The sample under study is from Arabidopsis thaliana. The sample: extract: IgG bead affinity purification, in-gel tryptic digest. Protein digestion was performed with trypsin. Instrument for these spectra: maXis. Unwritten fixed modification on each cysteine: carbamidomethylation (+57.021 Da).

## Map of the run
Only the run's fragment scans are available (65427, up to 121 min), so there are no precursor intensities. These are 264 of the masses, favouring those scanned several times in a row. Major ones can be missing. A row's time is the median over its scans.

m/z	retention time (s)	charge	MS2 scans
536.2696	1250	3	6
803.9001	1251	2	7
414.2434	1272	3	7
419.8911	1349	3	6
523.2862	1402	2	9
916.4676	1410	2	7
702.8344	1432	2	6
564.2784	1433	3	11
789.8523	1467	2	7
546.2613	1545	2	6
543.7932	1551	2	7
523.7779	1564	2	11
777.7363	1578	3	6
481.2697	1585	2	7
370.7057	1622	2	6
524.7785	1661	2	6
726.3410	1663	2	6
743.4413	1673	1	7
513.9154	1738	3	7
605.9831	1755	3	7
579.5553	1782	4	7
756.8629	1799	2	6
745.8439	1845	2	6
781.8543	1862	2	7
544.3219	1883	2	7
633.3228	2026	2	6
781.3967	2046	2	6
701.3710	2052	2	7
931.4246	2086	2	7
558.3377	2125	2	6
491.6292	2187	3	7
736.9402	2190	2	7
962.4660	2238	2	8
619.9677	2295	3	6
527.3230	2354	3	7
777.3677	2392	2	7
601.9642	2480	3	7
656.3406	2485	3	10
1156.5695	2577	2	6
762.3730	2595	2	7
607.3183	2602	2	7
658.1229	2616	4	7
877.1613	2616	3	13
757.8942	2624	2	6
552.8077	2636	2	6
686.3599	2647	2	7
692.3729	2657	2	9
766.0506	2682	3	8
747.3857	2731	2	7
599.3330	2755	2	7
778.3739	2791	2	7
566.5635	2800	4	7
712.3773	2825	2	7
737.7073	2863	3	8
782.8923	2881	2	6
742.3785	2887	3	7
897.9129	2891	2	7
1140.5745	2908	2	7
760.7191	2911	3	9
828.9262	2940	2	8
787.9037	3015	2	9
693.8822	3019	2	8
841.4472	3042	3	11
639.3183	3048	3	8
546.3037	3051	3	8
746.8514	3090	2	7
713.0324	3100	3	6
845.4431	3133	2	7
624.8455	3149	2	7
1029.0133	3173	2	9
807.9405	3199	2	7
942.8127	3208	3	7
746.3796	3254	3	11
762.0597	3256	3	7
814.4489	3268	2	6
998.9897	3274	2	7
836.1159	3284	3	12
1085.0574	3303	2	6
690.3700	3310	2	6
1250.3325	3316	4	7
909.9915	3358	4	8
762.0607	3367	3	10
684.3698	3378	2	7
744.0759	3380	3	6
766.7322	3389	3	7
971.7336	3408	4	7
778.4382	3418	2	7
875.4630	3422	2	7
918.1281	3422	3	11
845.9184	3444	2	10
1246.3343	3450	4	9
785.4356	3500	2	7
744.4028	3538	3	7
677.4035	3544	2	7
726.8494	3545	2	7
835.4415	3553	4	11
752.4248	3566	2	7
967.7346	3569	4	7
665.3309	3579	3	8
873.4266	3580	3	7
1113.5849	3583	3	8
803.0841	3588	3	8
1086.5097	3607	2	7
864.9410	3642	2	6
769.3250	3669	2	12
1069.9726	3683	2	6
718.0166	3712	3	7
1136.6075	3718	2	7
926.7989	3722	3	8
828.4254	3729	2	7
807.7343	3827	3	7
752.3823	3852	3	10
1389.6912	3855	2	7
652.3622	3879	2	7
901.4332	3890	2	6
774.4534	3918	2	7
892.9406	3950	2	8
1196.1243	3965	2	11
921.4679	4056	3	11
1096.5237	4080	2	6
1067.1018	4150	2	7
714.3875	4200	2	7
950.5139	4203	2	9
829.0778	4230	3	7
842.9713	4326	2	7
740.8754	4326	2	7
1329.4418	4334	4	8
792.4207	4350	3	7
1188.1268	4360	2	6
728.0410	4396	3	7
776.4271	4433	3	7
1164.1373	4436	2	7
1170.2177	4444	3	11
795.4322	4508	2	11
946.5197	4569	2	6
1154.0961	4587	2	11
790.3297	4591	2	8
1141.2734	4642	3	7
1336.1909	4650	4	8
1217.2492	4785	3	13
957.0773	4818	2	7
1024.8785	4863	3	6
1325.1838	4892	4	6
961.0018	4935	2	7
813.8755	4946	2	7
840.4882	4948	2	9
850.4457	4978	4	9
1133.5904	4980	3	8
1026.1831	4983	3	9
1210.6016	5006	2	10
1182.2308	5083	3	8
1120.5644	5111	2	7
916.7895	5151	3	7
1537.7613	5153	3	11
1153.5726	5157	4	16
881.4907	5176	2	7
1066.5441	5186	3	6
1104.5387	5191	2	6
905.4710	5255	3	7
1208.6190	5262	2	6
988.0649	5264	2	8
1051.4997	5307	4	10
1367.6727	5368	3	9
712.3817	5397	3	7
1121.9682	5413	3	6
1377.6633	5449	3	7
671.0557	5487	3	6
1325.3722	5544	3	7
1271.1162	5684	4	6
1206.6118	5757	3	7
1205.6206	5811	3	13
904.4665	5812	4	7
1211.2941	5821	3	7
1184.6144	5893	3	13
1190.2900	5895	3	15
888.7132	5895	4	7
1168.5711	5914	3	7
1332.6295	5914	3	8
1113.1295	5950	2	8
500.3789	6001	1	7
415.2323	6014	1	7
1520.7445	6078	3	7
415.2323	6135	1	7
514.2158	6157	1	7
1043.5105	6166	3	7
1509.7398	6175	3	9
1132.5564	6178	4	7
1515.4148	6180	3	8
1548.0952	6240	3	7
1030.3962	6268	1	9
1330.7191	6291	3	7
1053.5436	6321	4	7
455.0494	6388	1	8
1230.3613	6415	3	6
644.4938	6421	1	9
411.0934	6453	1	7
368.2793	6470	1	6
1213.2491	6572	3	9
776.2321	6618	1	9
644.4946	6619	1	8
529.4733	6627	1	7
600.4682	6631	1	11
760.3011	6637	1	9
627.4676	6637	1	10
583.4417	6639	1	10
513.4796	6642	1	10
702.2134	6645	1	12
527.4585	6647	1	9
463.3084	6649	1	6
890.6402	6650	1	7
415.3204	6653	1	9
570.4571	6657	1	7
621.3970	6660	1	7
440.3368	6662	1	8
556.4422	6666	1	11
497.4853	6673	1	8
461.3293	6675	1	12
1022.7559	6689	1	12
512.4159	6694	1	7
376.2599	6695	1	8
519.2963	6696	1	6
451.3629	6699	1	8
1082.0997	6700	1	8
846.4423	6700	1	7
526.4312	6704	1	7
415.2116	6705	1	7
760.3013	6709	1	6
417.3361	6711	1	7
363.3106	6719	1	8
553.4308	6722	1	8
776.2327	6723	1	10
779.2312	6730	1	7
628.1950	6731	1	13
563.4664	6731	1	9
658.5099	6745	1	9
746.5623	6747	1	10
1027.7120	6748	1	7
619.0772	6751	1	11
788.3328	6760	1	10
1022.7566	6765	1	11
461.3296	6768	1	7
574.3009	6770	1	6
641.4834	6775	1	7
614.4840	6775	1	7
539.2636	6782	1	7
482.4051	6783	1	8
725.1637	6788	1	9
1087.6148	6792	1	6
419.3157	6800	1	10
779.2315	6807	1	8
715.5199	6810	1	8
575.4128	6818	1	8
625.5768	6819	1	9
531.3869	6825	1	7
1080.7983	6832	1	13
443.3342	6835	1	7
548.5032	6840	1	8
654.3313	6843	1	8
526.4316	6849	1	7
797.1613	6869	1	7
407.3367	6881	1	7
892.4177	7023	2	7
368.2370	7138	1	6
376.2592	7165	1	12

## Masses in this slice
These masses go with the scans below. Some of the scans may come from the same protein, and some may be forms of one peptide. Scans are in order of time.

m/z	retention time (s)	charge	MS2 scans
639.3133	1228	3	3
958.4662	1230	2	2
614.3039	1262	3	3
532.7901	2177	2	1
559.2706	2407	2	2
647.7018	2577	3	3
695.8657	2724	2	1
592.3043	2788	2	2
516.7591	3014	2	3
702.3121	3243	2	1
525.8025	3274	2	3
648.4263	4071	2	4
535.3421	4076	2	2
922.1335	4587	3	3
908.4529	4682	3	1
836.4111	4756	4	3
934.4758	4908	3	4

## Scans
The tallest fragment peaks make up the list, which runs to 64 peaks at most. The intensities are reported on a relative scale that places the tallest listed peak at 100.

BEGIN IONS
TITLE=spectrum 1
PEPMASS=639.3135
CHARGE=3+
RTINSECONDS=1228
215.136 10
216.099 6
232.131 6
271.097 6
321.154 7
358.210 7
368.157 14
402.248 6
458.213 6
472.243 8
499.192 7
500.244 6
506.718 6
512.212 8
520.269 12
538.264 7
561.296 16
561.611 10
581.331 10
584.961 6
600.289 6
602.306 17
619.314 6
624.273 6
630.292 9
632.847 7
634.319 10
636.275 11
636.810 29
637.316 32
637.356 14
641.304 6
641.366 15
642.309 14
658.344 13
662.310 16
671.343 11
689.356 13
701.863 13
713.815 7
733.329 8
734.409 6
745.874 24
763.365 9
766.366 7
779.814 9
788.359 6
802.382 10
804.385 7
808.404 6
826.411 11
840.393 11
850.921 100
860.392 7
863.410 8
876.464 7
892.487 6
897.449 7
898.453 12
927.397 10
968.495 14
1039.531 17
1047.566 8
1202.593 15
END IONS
Putative peptide: TNPNSSIYAAAHQQNTAK, probability 0.99
From: Mediator of RNA polymerase II transcription subunit 23 (MED23, F4I4P3)
Fragment annotation: 850.92 y16++, 1039.53 y10, 561.30 y5, 1202.59 y11, 968.50 y9, 689.36 y6, 658.34 y12++, 701.86 y13++, 520.27 y10++, 826.41 y7, 671.34 y6-H2O, 802.38 y15++, 897.45 y8, 860.39 b8-NH3, 216.10 b2, 808.40 y7-H2O

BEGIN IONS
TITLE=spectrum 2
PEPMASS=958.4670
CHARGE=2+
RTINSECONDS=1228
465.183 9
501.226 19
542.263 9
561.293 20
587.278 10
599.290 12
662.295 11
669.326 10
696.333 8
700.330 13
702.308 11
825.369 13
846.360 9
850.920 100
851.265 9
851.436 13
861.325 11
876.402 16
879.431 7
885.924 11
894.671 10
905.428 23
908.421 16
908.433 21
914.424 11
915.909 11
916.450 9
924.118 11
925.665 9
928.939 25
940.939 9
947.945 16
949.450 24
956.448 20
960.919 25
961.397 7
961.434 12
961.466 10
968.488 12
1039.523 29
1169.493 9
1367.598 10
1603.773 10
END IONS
The same neutral mass as scan 1, in a different charge state and at about the same time. Shared peaks include that scan's y5, y9, y10 and y16++.
Putative peptide: TNPNSSIYAAAHQQNTAK, probability 0.90
From: Mediator of RNA polymerase II transcription subunit 23 (MED23, F4I4P3)
Fragment annotation: 850.92 y16++, 1039.52 y10, 949.45 precursor-H2O++, 561.29 y5, 876.40 b17-H2O++, 968.49 y9, 1603.77 y15, 696.33 b7-H2O, 879.43 y8-H2O

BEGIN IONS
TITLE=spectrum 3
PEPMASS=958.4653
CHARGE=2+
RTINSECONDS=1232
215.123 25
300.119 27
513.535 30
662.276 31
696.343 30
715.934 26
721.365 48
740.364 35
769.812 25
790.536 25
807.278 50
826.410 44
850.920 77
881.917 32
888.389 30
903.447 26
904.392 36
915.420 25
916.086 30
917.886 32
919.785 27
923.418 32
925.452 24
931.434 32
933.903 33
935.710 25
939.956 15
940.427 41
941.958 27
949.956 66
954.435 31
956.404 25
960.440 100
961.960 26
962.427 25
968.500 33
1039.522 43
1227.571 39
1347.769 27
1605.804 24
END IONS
The same neutral mass as scan 1, at another charge and at about the same time. Shared peaks include that scan's y7, y9, y10 and y16++.
Putative peptide: TNPNSSIYAAAHQQNTAK, probability 0.90
From: Mediator of RNA polymerase II transcription subunit 23 (MED23, F4I4P3)
Fragment annotation: 850.92 y16++, 949.96 precursor-NH3++, 826.41 y7, 1039.52 y10, 1227.57 b12, 968.50 y9

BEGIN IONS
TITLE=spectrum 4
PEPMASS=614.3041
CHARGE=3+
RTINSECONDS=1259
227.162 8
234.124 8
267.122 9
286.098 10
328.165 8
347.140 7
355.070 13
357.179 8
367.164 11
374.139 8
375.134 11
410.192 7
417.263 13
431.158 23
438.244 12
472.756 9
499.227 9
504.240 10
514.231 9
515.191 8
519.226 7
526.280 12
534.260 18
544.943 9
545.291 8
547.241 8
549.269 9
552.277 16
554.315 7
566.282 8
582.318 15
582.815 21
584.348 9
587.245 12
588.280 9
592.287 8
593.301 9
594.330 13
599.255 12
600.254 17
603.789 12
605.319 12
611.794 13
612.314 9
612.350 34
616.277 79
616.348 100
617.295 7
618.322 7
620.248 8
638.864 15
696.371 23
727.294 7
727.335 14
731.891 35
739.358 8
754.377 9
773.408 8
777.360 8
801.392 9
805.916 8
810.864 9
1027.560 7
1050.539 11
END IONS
Putative peptide: SGSM(+15.99)ADILNSSARPPHGK, probability 0.90
From: Mediator of RNA polymerase II transcription subunit 23 (MED23, F4I4P3)
Fragment annotation: 731.89 y14++, 696.37 y13++, 582.82 y11++ isotope, 582.32 y11++, 638.86 y12++, 438.24 y4, 1050.54 y10, 810.86 b16-NH3++, 566.28 y16+++

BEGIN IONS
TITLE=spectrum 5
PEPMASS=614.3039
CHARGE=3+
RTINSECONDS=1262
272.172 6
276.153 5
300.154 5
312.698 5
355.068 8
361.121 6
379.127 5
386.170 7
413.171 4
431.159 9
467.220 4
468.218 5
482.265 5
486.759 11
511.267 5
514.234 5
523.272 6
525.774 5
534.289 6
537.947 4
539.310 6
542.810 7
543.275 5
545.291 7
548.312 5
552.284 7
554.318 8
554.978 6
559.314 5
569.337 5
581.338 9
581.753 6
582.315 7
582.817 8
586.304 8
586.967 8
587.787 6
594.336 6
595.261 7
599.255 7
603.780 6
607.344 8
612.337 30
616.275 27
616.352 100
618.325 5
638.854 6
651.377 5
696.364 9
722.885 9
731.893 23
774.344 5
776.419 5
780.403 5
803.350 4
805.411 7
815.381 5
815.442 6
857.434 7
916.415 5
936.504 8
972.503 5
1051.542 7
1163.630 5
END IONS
Same precursor as scan 4 and at about the same time. Shared peaks include that scan's y11++, y12++, y13++ and y14++.
Putative peptide: SGSM(+15.99)ADILNSSARPPHGK, probability 0.90
From: Mediator of RNA polymerase II transcription subunit 23 (MED23, F4I4P3)
Fragment annotation: 731.89 y14++, 722.89 y14-H2O++, 696.36 y13++, 582.82 y11++ isotope, 936.50 y9, 582.32 y11++, 805.41 y15++, 361.12 b4-H2O, 638.85 y12++, 1163.63 y11, 379.13 b4, 525.77 y10++

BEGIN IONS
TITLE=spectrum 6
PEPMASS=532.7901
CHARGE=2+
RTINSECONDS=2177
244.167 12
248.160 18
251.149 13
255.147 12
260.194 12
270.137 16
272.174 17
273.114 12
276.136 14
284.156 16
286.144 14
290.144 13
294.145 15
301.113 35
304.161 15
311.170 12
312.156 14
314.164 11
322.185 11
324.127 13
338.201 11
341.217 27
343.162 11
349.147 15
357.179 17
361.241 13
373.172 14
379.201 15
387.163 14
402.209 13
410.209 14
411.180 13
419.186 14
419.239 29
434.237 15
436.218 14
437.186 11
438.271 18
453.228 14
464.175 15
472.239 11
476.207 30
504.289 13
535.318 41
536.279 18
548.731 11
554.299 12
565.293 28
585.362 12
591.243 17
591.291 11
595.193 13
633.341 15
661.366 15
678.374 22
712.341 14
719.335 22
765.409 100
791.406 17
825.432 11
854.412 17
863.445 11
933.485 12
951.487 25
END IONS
Putative peptide: IWSLSTTTR, probability 0.85
From: Mediator of RNA polymerase II transcription subunit 23 (MED23, F4I4P3)
Fragment annotation: 765.41 y7, 565.29 y5, 951.49 y8, 678.37 y6, 272.17 a2, 933.49 y8-H2O

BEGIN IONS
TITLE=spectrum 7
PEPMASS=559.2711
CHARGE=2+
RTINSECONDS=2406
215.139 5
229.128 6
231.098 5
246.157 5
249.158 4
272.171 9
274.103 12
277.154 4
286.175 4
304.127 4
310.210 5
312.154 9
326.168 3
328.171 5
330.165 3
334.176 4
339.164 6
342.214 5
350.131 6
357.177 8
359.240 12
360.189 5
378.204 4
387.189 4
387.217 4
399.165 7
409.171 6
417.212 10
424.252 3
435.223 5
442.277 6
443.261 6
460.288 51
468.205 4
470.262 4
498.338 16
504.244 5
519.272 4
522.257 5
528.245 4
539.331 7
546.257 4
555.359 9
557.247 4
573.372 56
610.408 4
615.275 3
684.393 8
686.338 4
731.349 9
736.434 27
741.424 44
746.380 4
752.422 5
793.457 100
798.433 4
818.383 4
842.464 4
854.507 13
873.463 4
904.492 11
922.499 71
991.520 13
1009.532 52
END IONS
Putative peptide: TTPSPDWWK, probability 0.90
From: Mediator of RNA polymerase II transcription subunit 23 (MED23, F4I4P3)
Fragment annotation: 731.35 y5, 357.18 y5-H2O++, 818.38 y6, 519.27 y3, 387.19 b4

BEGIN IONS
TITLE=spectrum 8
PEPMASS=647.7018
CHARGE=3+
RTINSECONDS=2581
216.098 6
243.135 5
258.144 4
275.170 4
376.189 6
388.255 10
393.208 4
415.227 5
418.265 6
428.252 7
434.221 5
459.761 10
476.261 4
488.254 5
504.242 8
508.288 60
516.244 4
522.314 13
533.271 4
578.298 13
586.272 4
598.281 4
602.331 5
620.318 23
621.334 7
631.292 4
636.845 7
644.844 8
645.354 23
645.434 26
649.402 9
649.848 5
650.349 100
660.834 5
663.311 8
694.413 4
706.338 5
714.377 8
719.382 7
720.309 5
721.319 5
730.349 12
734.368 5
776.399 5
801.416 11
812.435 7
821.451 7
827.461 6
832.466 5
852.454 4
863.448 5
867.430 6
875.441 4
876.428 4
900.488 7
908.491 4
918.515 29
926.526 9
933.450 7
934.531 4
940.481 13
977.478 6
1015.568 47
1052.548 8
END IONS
Putative peptide: IVSQITANVPPEAVPHLR, probability 0.90
From: Mediator of RNA polymerase II transcription subunit 23 (MED23, F4I4P3)
Fragment annotation: 508.29 y9++, 1015.57 y9, 918.52 y8, 522.31 y4, 459.76 y8++, 926.53 b9, 428.25 b4, 216.10 int SQ, 827.46 b8

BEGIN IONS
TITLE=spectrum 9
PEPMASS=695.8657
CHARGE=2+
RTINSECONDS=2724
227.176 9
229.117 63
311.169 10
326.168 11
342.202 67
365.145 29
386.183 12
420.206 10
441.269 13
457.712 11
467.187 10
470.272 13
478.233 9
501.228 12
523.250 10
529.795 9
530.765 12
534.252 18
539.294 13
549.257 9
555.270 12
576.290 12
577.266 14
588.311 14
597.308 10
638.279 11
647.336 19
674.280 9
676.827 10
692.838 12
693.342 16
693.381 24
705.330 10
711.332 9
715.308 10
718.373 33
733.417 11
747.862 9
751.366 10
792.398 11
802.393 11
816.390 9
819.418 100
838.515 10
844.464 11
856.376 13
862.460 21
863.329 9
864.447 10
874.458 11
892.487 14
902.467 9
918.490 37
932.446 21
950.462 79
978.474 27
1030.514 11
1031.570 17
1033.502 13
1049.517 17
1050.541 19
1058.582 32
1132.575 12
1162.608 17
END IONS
Putative peptide: VELVMTALNSDAK, probability 0.99
From: Mediator of RNA polymerase II transcription subunit 23 (MED23, F4I4P3)
Fragment annotation: 819.42 y8, 950.46 y9, 342.20 b3, 229.12 b2, 718.37 y7, 932.45 y9-H2O, 647.34 y6, 534.25 y5, 1049.52 y10, 1162.61 y11, 441.27 b4, 802.39 y8-NH3, 420.21 y4

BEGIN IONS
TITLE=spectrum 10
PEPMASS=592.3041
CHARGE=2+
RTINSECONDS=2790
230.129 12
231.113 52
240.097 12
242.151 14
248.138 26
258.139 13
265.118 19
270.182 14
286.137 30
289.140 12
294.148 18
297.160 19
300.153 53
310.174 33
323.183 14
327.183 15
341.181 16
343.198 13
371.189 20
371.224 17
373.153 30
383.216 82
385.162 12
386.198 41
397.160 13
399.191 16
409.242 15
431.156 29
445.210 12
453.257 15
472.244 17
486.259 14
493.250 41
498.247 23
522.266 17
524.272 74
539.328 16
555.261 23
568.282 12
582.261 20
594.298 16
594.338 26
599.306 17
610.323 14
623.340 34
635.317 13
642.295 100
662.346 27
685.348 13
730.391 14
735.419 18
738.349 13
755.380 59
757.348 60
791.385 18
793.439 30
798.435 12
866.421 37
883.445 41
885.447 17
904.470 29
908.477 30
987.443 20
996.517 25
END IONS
Putative peptide: QFN(+0.98)GLVDVYK, probability 0.99
From: ADP,ATP carrier protein 2, mitochondrial (AAC2, P40941)
Fragment annotation: 524.27 y4, 757.35 b7-H2O, 623.34 y5, 310.17 y2, 286.14 int N(+0.98)GL, 908.48 y8, 793.44 y7, 373.15 b3-H2O, 431.16 b4-NH3, 248.14 a2, 409.24 y3, 270.18 int GLV

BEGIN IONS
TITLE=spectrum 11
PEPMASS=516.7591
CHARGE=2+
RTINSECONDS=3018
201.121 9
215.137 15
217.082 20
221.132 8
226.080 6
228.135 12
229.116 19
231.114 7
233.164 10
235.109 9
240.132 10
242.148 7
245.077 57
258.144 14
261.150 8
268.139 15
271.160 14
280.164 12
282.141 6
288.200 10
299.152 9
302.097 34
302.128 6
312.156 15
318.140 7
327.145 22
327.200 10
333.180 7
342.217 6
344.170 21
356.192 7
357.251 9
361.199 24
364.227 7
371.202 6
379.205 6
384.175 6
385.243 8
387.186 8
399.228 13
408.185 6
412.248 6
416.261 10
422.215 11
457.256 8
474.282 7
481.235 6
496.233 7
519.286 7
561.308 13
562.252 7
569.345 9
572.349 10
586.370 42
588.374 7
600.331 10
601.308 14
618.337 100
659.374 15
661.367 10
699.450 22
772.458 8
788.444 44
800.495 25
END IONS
Putative peptide: DEGIGSLWR, probability 0.99
From: ADP,ATP carrier protein 2, mitochondrial (AAC2, P40941)
Fragment annotation: 618.34 y5, 245.08 b2, 788.44 y7, 302.10 b3, 361.20 y2, 344.17 y2-NH3, 217.08 a2, 258.14 int IGS, 601.31 y5-NH3, 561.31 y4, 228.14 int GIG, 600.33 y5-H2O, 240.13 int IGS-H2O, 457.26 y3-NH3, 474.28 y3

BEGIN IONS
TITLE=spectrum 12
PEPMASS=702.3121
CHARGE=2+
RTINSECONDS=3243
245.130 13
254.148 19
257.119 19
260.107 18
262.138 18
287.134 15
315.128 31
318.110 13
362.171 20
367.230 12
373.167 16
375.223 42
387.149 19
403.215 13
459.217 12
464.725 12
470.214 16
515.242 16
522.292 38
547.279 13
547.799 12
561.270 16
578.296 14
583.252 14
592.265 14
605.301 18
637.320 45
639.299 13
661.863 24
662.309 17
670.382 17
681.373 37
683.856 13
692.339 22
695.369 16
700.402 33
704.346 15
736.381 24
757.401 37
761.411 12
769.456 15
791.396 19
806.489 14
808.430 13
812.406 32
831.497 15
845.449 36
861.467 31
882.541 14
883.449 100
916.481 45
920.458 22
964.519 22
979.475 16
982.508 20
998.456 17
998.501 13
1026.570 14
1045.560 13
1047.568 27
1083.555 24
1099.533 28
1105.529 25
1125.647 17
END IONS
Putative peptide: SGCTDFVDFIDK, probability 0.99
From: Mediator of RNA polymerase II transcription subunit 23 (MED23, F4I4P3)
Fragment annotation: 883.45 y7, 637.32 y5, 375.22 y3, 522.29 y4, 1099.53 y9, 736.38 y6, 362.17 int DFV, 262.14 y2, 998.50 y8

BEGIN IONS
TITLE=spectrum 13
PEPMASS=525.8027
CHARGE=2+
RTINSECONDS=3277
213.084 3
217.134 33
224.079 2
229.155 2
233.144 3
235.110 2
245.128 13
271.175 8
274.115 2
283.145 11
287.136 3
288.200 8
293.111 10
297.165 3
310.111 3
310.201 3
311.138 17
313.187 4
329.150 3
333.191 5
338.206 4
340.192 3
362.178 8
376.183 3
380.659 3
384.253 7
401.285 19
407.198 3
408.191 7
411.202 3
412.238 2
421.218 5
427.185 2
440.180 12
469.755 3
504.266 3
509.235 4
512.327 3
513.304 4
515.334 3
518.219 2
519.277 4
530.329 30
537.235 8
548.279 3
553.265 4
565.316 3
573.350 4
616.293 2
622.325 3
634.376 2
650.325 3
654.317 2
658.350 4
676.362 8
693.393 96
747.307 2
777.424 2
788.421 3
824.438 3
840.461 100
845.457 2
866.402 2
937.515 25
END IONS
Putative peptide: IPFYELLR, probability 0.99
From: Mediator of RNA polymerase II transcription subunit 23 (MED23, F4I4P3)
Fragment annotation: 840.46 y6, 693.39 y5, 217.13 int PF-CO, 530.33 y4, 937.52 y7, 401.29 y3, 311.14 int FY, 245.13 int PF, 440.18 int FYE, 283.15 int FY-CO, 293.11 int YE, 271.18 y2-NH3, 676.36 y5-NH3, 537.24 int PFYE, 288.20 y2, 408.19 int PFY, 553.27 int FYEL, 513.30 y4-NH3, 622.33 a5, 650.33 b5

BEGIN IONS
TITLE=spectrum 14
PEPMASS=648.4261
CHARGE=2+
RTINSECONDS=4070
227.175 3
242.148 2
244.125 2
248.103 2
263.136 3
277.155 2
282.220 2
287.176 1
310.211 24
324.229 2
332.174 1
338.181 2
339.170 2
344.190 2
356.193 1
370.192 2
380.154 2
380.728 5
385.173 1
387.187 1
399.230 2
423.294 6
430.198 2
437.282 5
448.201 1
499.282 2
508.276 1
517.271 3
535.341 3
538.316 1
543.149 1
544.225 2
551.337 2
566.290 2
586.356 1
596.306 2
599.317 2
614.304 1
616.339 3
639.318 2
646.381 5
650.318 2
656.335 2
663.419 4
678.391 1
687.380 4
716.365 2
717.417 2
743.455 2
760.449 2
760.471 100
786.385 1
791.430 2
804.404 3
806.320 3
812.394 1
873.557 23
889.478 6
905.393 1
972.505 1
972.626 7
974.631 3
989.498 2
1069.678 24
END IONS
Putative peptide: LLPVIPLVLYR, probability 0.99
From: Mediator of RNA polymerase II transcription subunit 23 (MED23, F4I4P3)
Fragment annotation: 760.47 y6, 1069.68 y9, 310.21 int LPV, 873.56 y7, 972.63 y8, 423.29 b4, 437.28 y7++, 663.42 y5, 535.34 y9++, 227.18 b2, 338.18 y2, 324.23 b3, 277.16 int LY, 586.36 int PLVLY
Likely interfering peptide: AENSDLNSLITTAVAAAER, 3+, precursor 649.33. Ions: 517.27 y5, 616.34 y6, 687.38 y7, 889.48 y9

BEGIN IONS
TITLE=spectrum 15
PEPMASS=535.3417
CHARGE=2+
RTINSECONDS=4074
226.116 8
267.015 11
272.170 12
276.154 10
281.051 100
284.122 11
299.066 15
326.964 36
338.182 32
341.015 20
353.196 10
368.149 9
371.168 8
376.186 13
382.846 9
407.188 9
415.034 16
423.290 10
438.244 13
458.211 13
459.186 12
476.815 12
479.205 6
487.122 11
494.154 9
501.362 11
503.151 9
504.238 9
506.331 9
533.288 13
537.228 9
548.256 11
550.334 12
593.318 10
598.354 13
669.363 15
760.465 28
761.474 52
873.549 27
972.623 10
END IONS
Against scan 14, this peptide measures about 226.17 Da lighter. Shared peaks include scan 14's y2, y6, y7 and y8.
Putative peptide: PVIPLVLYR, probability 0.99
From: Mediator of RNA polymerase II transcription subunit 23 (MED23, F4I4P3)
Fragment annotation: 338.18 y2, 760.47 y6, 873.55 y7, 550.33 y4, 972.62 y8

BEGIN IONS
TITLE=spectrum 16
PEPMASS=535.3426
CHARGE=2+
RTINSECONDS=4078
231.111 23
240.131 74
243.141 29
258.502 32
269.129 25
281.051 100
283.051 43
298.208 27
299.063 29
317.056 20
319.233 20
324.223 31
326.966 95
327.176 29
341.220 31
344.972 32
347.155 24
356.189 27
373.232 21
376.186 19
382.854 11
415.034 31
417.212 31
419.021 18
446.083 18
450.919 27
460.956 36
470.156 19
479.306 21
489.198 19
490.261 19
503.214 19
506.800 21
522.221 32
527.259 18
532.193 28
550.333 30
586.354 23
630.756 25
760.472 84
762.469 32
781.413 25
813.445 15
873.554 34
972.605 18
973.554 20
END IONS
The same precursor as scan 15 and at about the same time. The peaks in common include scan 15's y4, y6, y7 and y8.
Putative peptide: PVIPLVLYR, probability 0.75
From: Mediator of RNA polymerase II transcription subunit 23 (MED23, F4I4P3), if the peptide is right
Fragment annotation: 760.47 y6, 873.55 y7, 550.33 y4, 972.61 y8

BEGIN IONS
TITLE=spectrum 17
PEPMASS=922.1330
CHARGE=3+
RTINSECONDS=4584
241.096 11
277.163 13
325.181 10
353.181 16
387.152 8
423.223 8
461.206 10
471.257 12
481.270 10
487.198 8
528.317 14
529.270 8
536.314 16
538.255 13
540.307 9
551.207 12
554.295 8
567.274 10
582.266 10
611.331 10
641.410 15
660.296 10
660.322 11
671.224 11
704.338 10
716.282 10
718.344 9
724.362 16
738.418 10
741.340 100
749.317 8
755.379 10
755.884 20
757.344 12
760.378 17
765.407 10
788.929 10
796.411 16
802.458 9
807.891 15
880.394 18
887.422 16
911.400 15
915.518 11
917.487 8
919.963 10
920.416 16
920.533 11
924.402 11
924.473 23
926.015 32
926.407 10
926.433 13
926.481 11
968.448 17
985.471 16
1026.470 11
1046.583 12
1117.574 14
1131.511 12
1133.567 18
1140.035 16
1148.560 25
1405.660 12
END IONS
Putative peptide: WFAGNLASGGAAGASSLLFVYSLDYAR, probability 0.60
From: ADP,ATP carrier protein 2, mitochondrial (AAC2, P40941) (or a close relative), if the peptide is right
Fragment annotation: 1133.57 y9, 760.38 b7, 724.36 y6, 887.42 y7, 1405.66 b16, 567.27 y9++

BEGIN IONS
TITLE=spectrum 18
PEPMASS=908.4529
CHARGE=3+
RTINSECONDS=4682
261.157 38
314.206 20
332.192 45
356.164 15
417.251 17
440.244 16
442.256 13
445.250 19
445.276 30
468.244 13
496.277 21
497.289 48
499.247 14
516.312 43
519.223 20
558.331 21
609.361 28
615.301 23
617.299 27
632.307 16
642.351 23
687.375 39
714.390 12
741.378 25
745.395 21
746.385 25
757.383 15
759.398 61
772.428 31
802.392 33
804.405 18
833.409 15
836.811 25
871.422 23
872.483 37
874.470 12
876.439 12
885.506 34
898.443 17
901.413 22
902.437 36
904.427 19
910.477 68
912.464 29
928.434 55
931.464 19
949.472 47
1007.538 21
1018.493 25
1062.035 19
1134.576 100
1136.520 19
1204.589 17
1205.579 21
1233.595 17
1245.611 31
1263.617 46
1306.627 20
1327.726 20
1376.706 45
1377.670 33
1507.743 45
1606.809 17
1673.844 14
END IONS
Putative peptide: NEQFLLDFELLQSQFNDPEQLR, probability 0.90
From: Mediator of RNA polymerase II transcription subunit 23 (MED23, F4I4P3)
Fragment annotation: 902.44 precursor-H2O+++, 617.30 y10++, 1018.49 y8, 642.35 y5, 871.42 y7, 745.40 b6, 519.22 b4, 1136.52 b9, 1233.60 y10, 632.31 b5, 757.38 y6

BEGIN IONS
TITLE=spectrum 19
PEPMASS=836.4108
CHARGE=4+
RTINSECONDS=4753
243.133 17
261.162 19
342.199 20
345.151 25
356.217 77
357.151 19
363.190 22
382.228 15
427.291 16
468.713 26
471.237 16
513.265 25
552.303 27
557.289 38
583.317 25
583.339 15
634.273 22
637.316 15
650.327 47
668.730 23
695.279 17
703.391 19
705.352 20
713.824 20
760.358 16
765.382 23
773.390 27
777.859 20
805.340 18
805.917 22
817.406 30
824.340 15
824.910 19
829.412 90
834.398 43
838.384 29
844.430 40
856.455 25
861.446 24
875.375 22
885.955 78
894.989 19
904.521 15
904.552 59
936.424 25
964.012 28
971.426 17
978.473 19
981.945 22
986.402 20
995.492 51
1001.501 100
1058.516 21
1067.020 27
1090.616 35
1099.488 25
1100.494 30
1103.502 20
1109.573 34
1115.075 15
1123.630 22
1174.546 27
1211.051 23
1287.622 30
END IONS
Putative peptide: GIADPDHMVYLQTMLEQILATSQHTWSEK, probability 0.90
From: Mediator of RNA polymerase II transcription subunit 23 (MED23, F4I4P3)
Fragment annotation: 829.41 y14++, 885.96 y15++, 650.33 y5, 834.40 b15-H2O++, 1100.49 b10 isotope, 1287.62 y11, 1174.55 y10, 468.71 b9++, 936.42 b9, 1099.49 b10, 363.19 y3, 777.86 b14-H2O++, 1103.50 y9

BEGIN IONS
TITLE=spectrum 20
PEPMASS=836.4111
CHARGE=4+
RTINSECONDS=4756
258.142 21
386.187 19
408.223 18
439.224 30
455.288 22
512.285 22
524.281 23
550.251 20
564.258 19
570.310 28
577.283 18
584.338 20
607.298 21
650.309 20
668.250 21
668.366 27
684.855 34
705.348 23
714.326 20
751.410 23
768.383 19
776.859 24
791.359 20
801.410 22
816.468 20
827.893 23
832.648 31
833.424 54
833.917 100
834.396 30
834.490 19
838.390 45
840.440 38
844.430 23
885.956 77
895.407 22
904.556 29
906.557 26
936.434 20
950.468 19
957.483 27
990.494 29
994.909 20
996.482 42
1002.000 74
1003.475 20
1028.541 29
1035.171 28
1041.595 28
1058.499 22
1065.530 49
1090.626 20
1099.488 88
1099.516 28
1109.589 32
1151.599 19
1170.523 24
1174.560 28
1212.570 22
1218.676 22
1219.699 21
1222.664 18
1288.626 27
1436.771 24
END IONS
The same precursor as scan 19 and at about the same time. Shared peaks include that scan's b9, b10, y10 and y15++.
Putative peptide: GIADPDHMVYLQTMLEQILATSQHTWSEK, probability 0.90
From: Mediator of RNA polymerase II transcription subunit 23 (MED23, F4I4P3)
Fragment annotation: 1099.49 b10, 885.96 y15++, 1002.00 y17++, 834.40 b15-H2O++, 1174.56 y10, 1212.57 b11, 258.14 y2-H2O, 936.43 b9, 650.31 y5, 550.25 b10++

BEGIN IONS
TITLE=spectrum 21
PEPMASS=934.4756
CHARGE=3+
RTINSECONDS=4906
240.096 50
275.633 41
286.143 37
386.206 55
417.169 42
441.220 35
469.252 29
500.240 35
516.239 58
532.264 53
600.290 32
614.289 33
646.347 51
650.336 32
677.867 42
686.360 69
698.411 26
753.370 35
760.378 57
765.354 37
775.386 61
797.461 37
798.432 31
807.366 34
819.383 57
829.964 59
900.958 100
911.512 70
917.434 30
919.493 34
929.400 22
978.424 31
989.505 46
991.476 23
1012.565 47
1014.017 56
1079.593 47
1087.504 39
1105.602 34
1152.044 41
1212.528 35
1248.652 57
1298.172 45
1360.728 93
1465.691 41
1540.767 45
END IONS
Putative peptide: SGLQFIENIPDDEALFTLIMEIHR, probability 0.90
From: Mediator of RNA polymerase II transcription subunit 23 (MED23, F4I4P3)
Fragment annotation: 911.51 y7, 775.39 b7, 516.24 b5-NH3, 1014.02 y17++, 386.21 b4, 646.35 b6, 1012.57 y8, 798.43 y6

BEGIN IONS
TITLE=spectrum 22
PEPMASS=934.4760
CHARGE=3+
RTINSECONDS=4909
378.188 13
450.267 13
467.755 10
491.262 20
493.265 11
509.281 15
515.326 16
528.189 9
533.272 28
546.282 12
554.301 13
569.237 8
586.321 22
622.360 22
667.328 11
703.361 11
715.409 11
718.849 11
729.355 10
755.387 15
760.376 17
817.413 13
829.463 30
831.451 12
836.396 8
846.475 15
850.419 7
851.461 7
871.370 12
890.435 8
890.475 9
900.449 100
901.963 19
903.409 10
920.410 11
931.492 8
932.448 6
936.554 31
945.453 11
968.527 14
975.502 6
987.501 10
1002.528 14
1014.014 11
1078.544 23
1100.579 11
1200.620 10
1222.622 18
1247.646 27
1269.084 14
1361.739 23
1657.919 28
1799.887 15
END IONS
Putative peptide: SGLQFIENIPDDEALFTLIMEIHR, probability 0.60
From: Mediator of RNA polymerase II transcription subunit 23 (MED23, F4I4P3), if the peptide is right
Fragment annotation: 900.45 y15++, 533.27 b5, 1078.54 y18++, 1799.89 y15, 1002.53 b9, 554.30 y4, 667.33 y5-H2O, 1014.01 y17++, 528.19 int PDDEA

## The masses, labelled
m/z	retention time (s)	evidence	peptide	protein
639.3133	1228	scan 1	TNPNSSIYAAAHQQNTAK	MED23
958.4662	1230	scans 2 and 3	TNPNSSIYAAAHQQNTAK	MED23
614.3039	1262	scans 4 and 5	SGSM(+15.99)ADILNSSARPPHGK	MED23
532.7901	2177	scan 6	IWSLSTTTR	MED23
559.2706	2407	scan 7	TTPSPDWWK	MED23
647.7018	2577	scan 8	IVSQITANVPPEAVPHLR	MED23
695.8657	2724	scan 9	VELVMTALNSDAK	MED23
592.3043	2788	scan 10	QFN(+0.98)GLVDVYK	AAC2
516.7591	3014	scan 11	DEGIGSLWR	AAC2
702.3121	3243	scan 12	SGCTDFVDFIDK	MED23
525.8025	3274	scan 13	IPFYELLR	MED23
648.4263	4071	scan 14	LLPVIPLVLYR	MED23
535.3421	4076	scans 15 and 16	PVIPLVLYR	MED23
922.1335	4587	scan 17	WFAGNLASGGAAGASSLLFVYSLDYAR (uncertain)	AAC2 (or a close relative), if the peptide is right
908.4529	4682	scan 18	NEQFLLDFELLQSQFNDPEQLR	MED23
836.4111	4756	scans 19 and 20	GIADPDHMVYLQTMLEQILATSQHTWSEK	MED23
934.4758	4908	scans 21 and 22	SGLQFIENIPDDEALFTLIMEIHR	MED23

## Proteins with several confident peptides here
- Scans 1, 2, 3, 4, 5, 6, 7, 8, 9, 12, 13, 14, 15, 18, 19, 20 and 21: 13 peptides of Mediator of RNA polymerase II transcription subunit 23 (MED23, F4I4P3). These scans cover residues 69-90, 306-337, 363-380, 423-431, 516-527, 555-567, 606-614, 865-893, 1121-1131, 1239-1256 and 1594-1611 of its 1615 residues. Scans 16 and 22 may belong here too.
- Scans 10 and 11: 2 peptides of ADP,ATP carrier protein 2, mitochondrial (AAC2, P40941). These scans cover residues 141-149 and 232-241 of its 385 residues. Scan 17 may belong here too.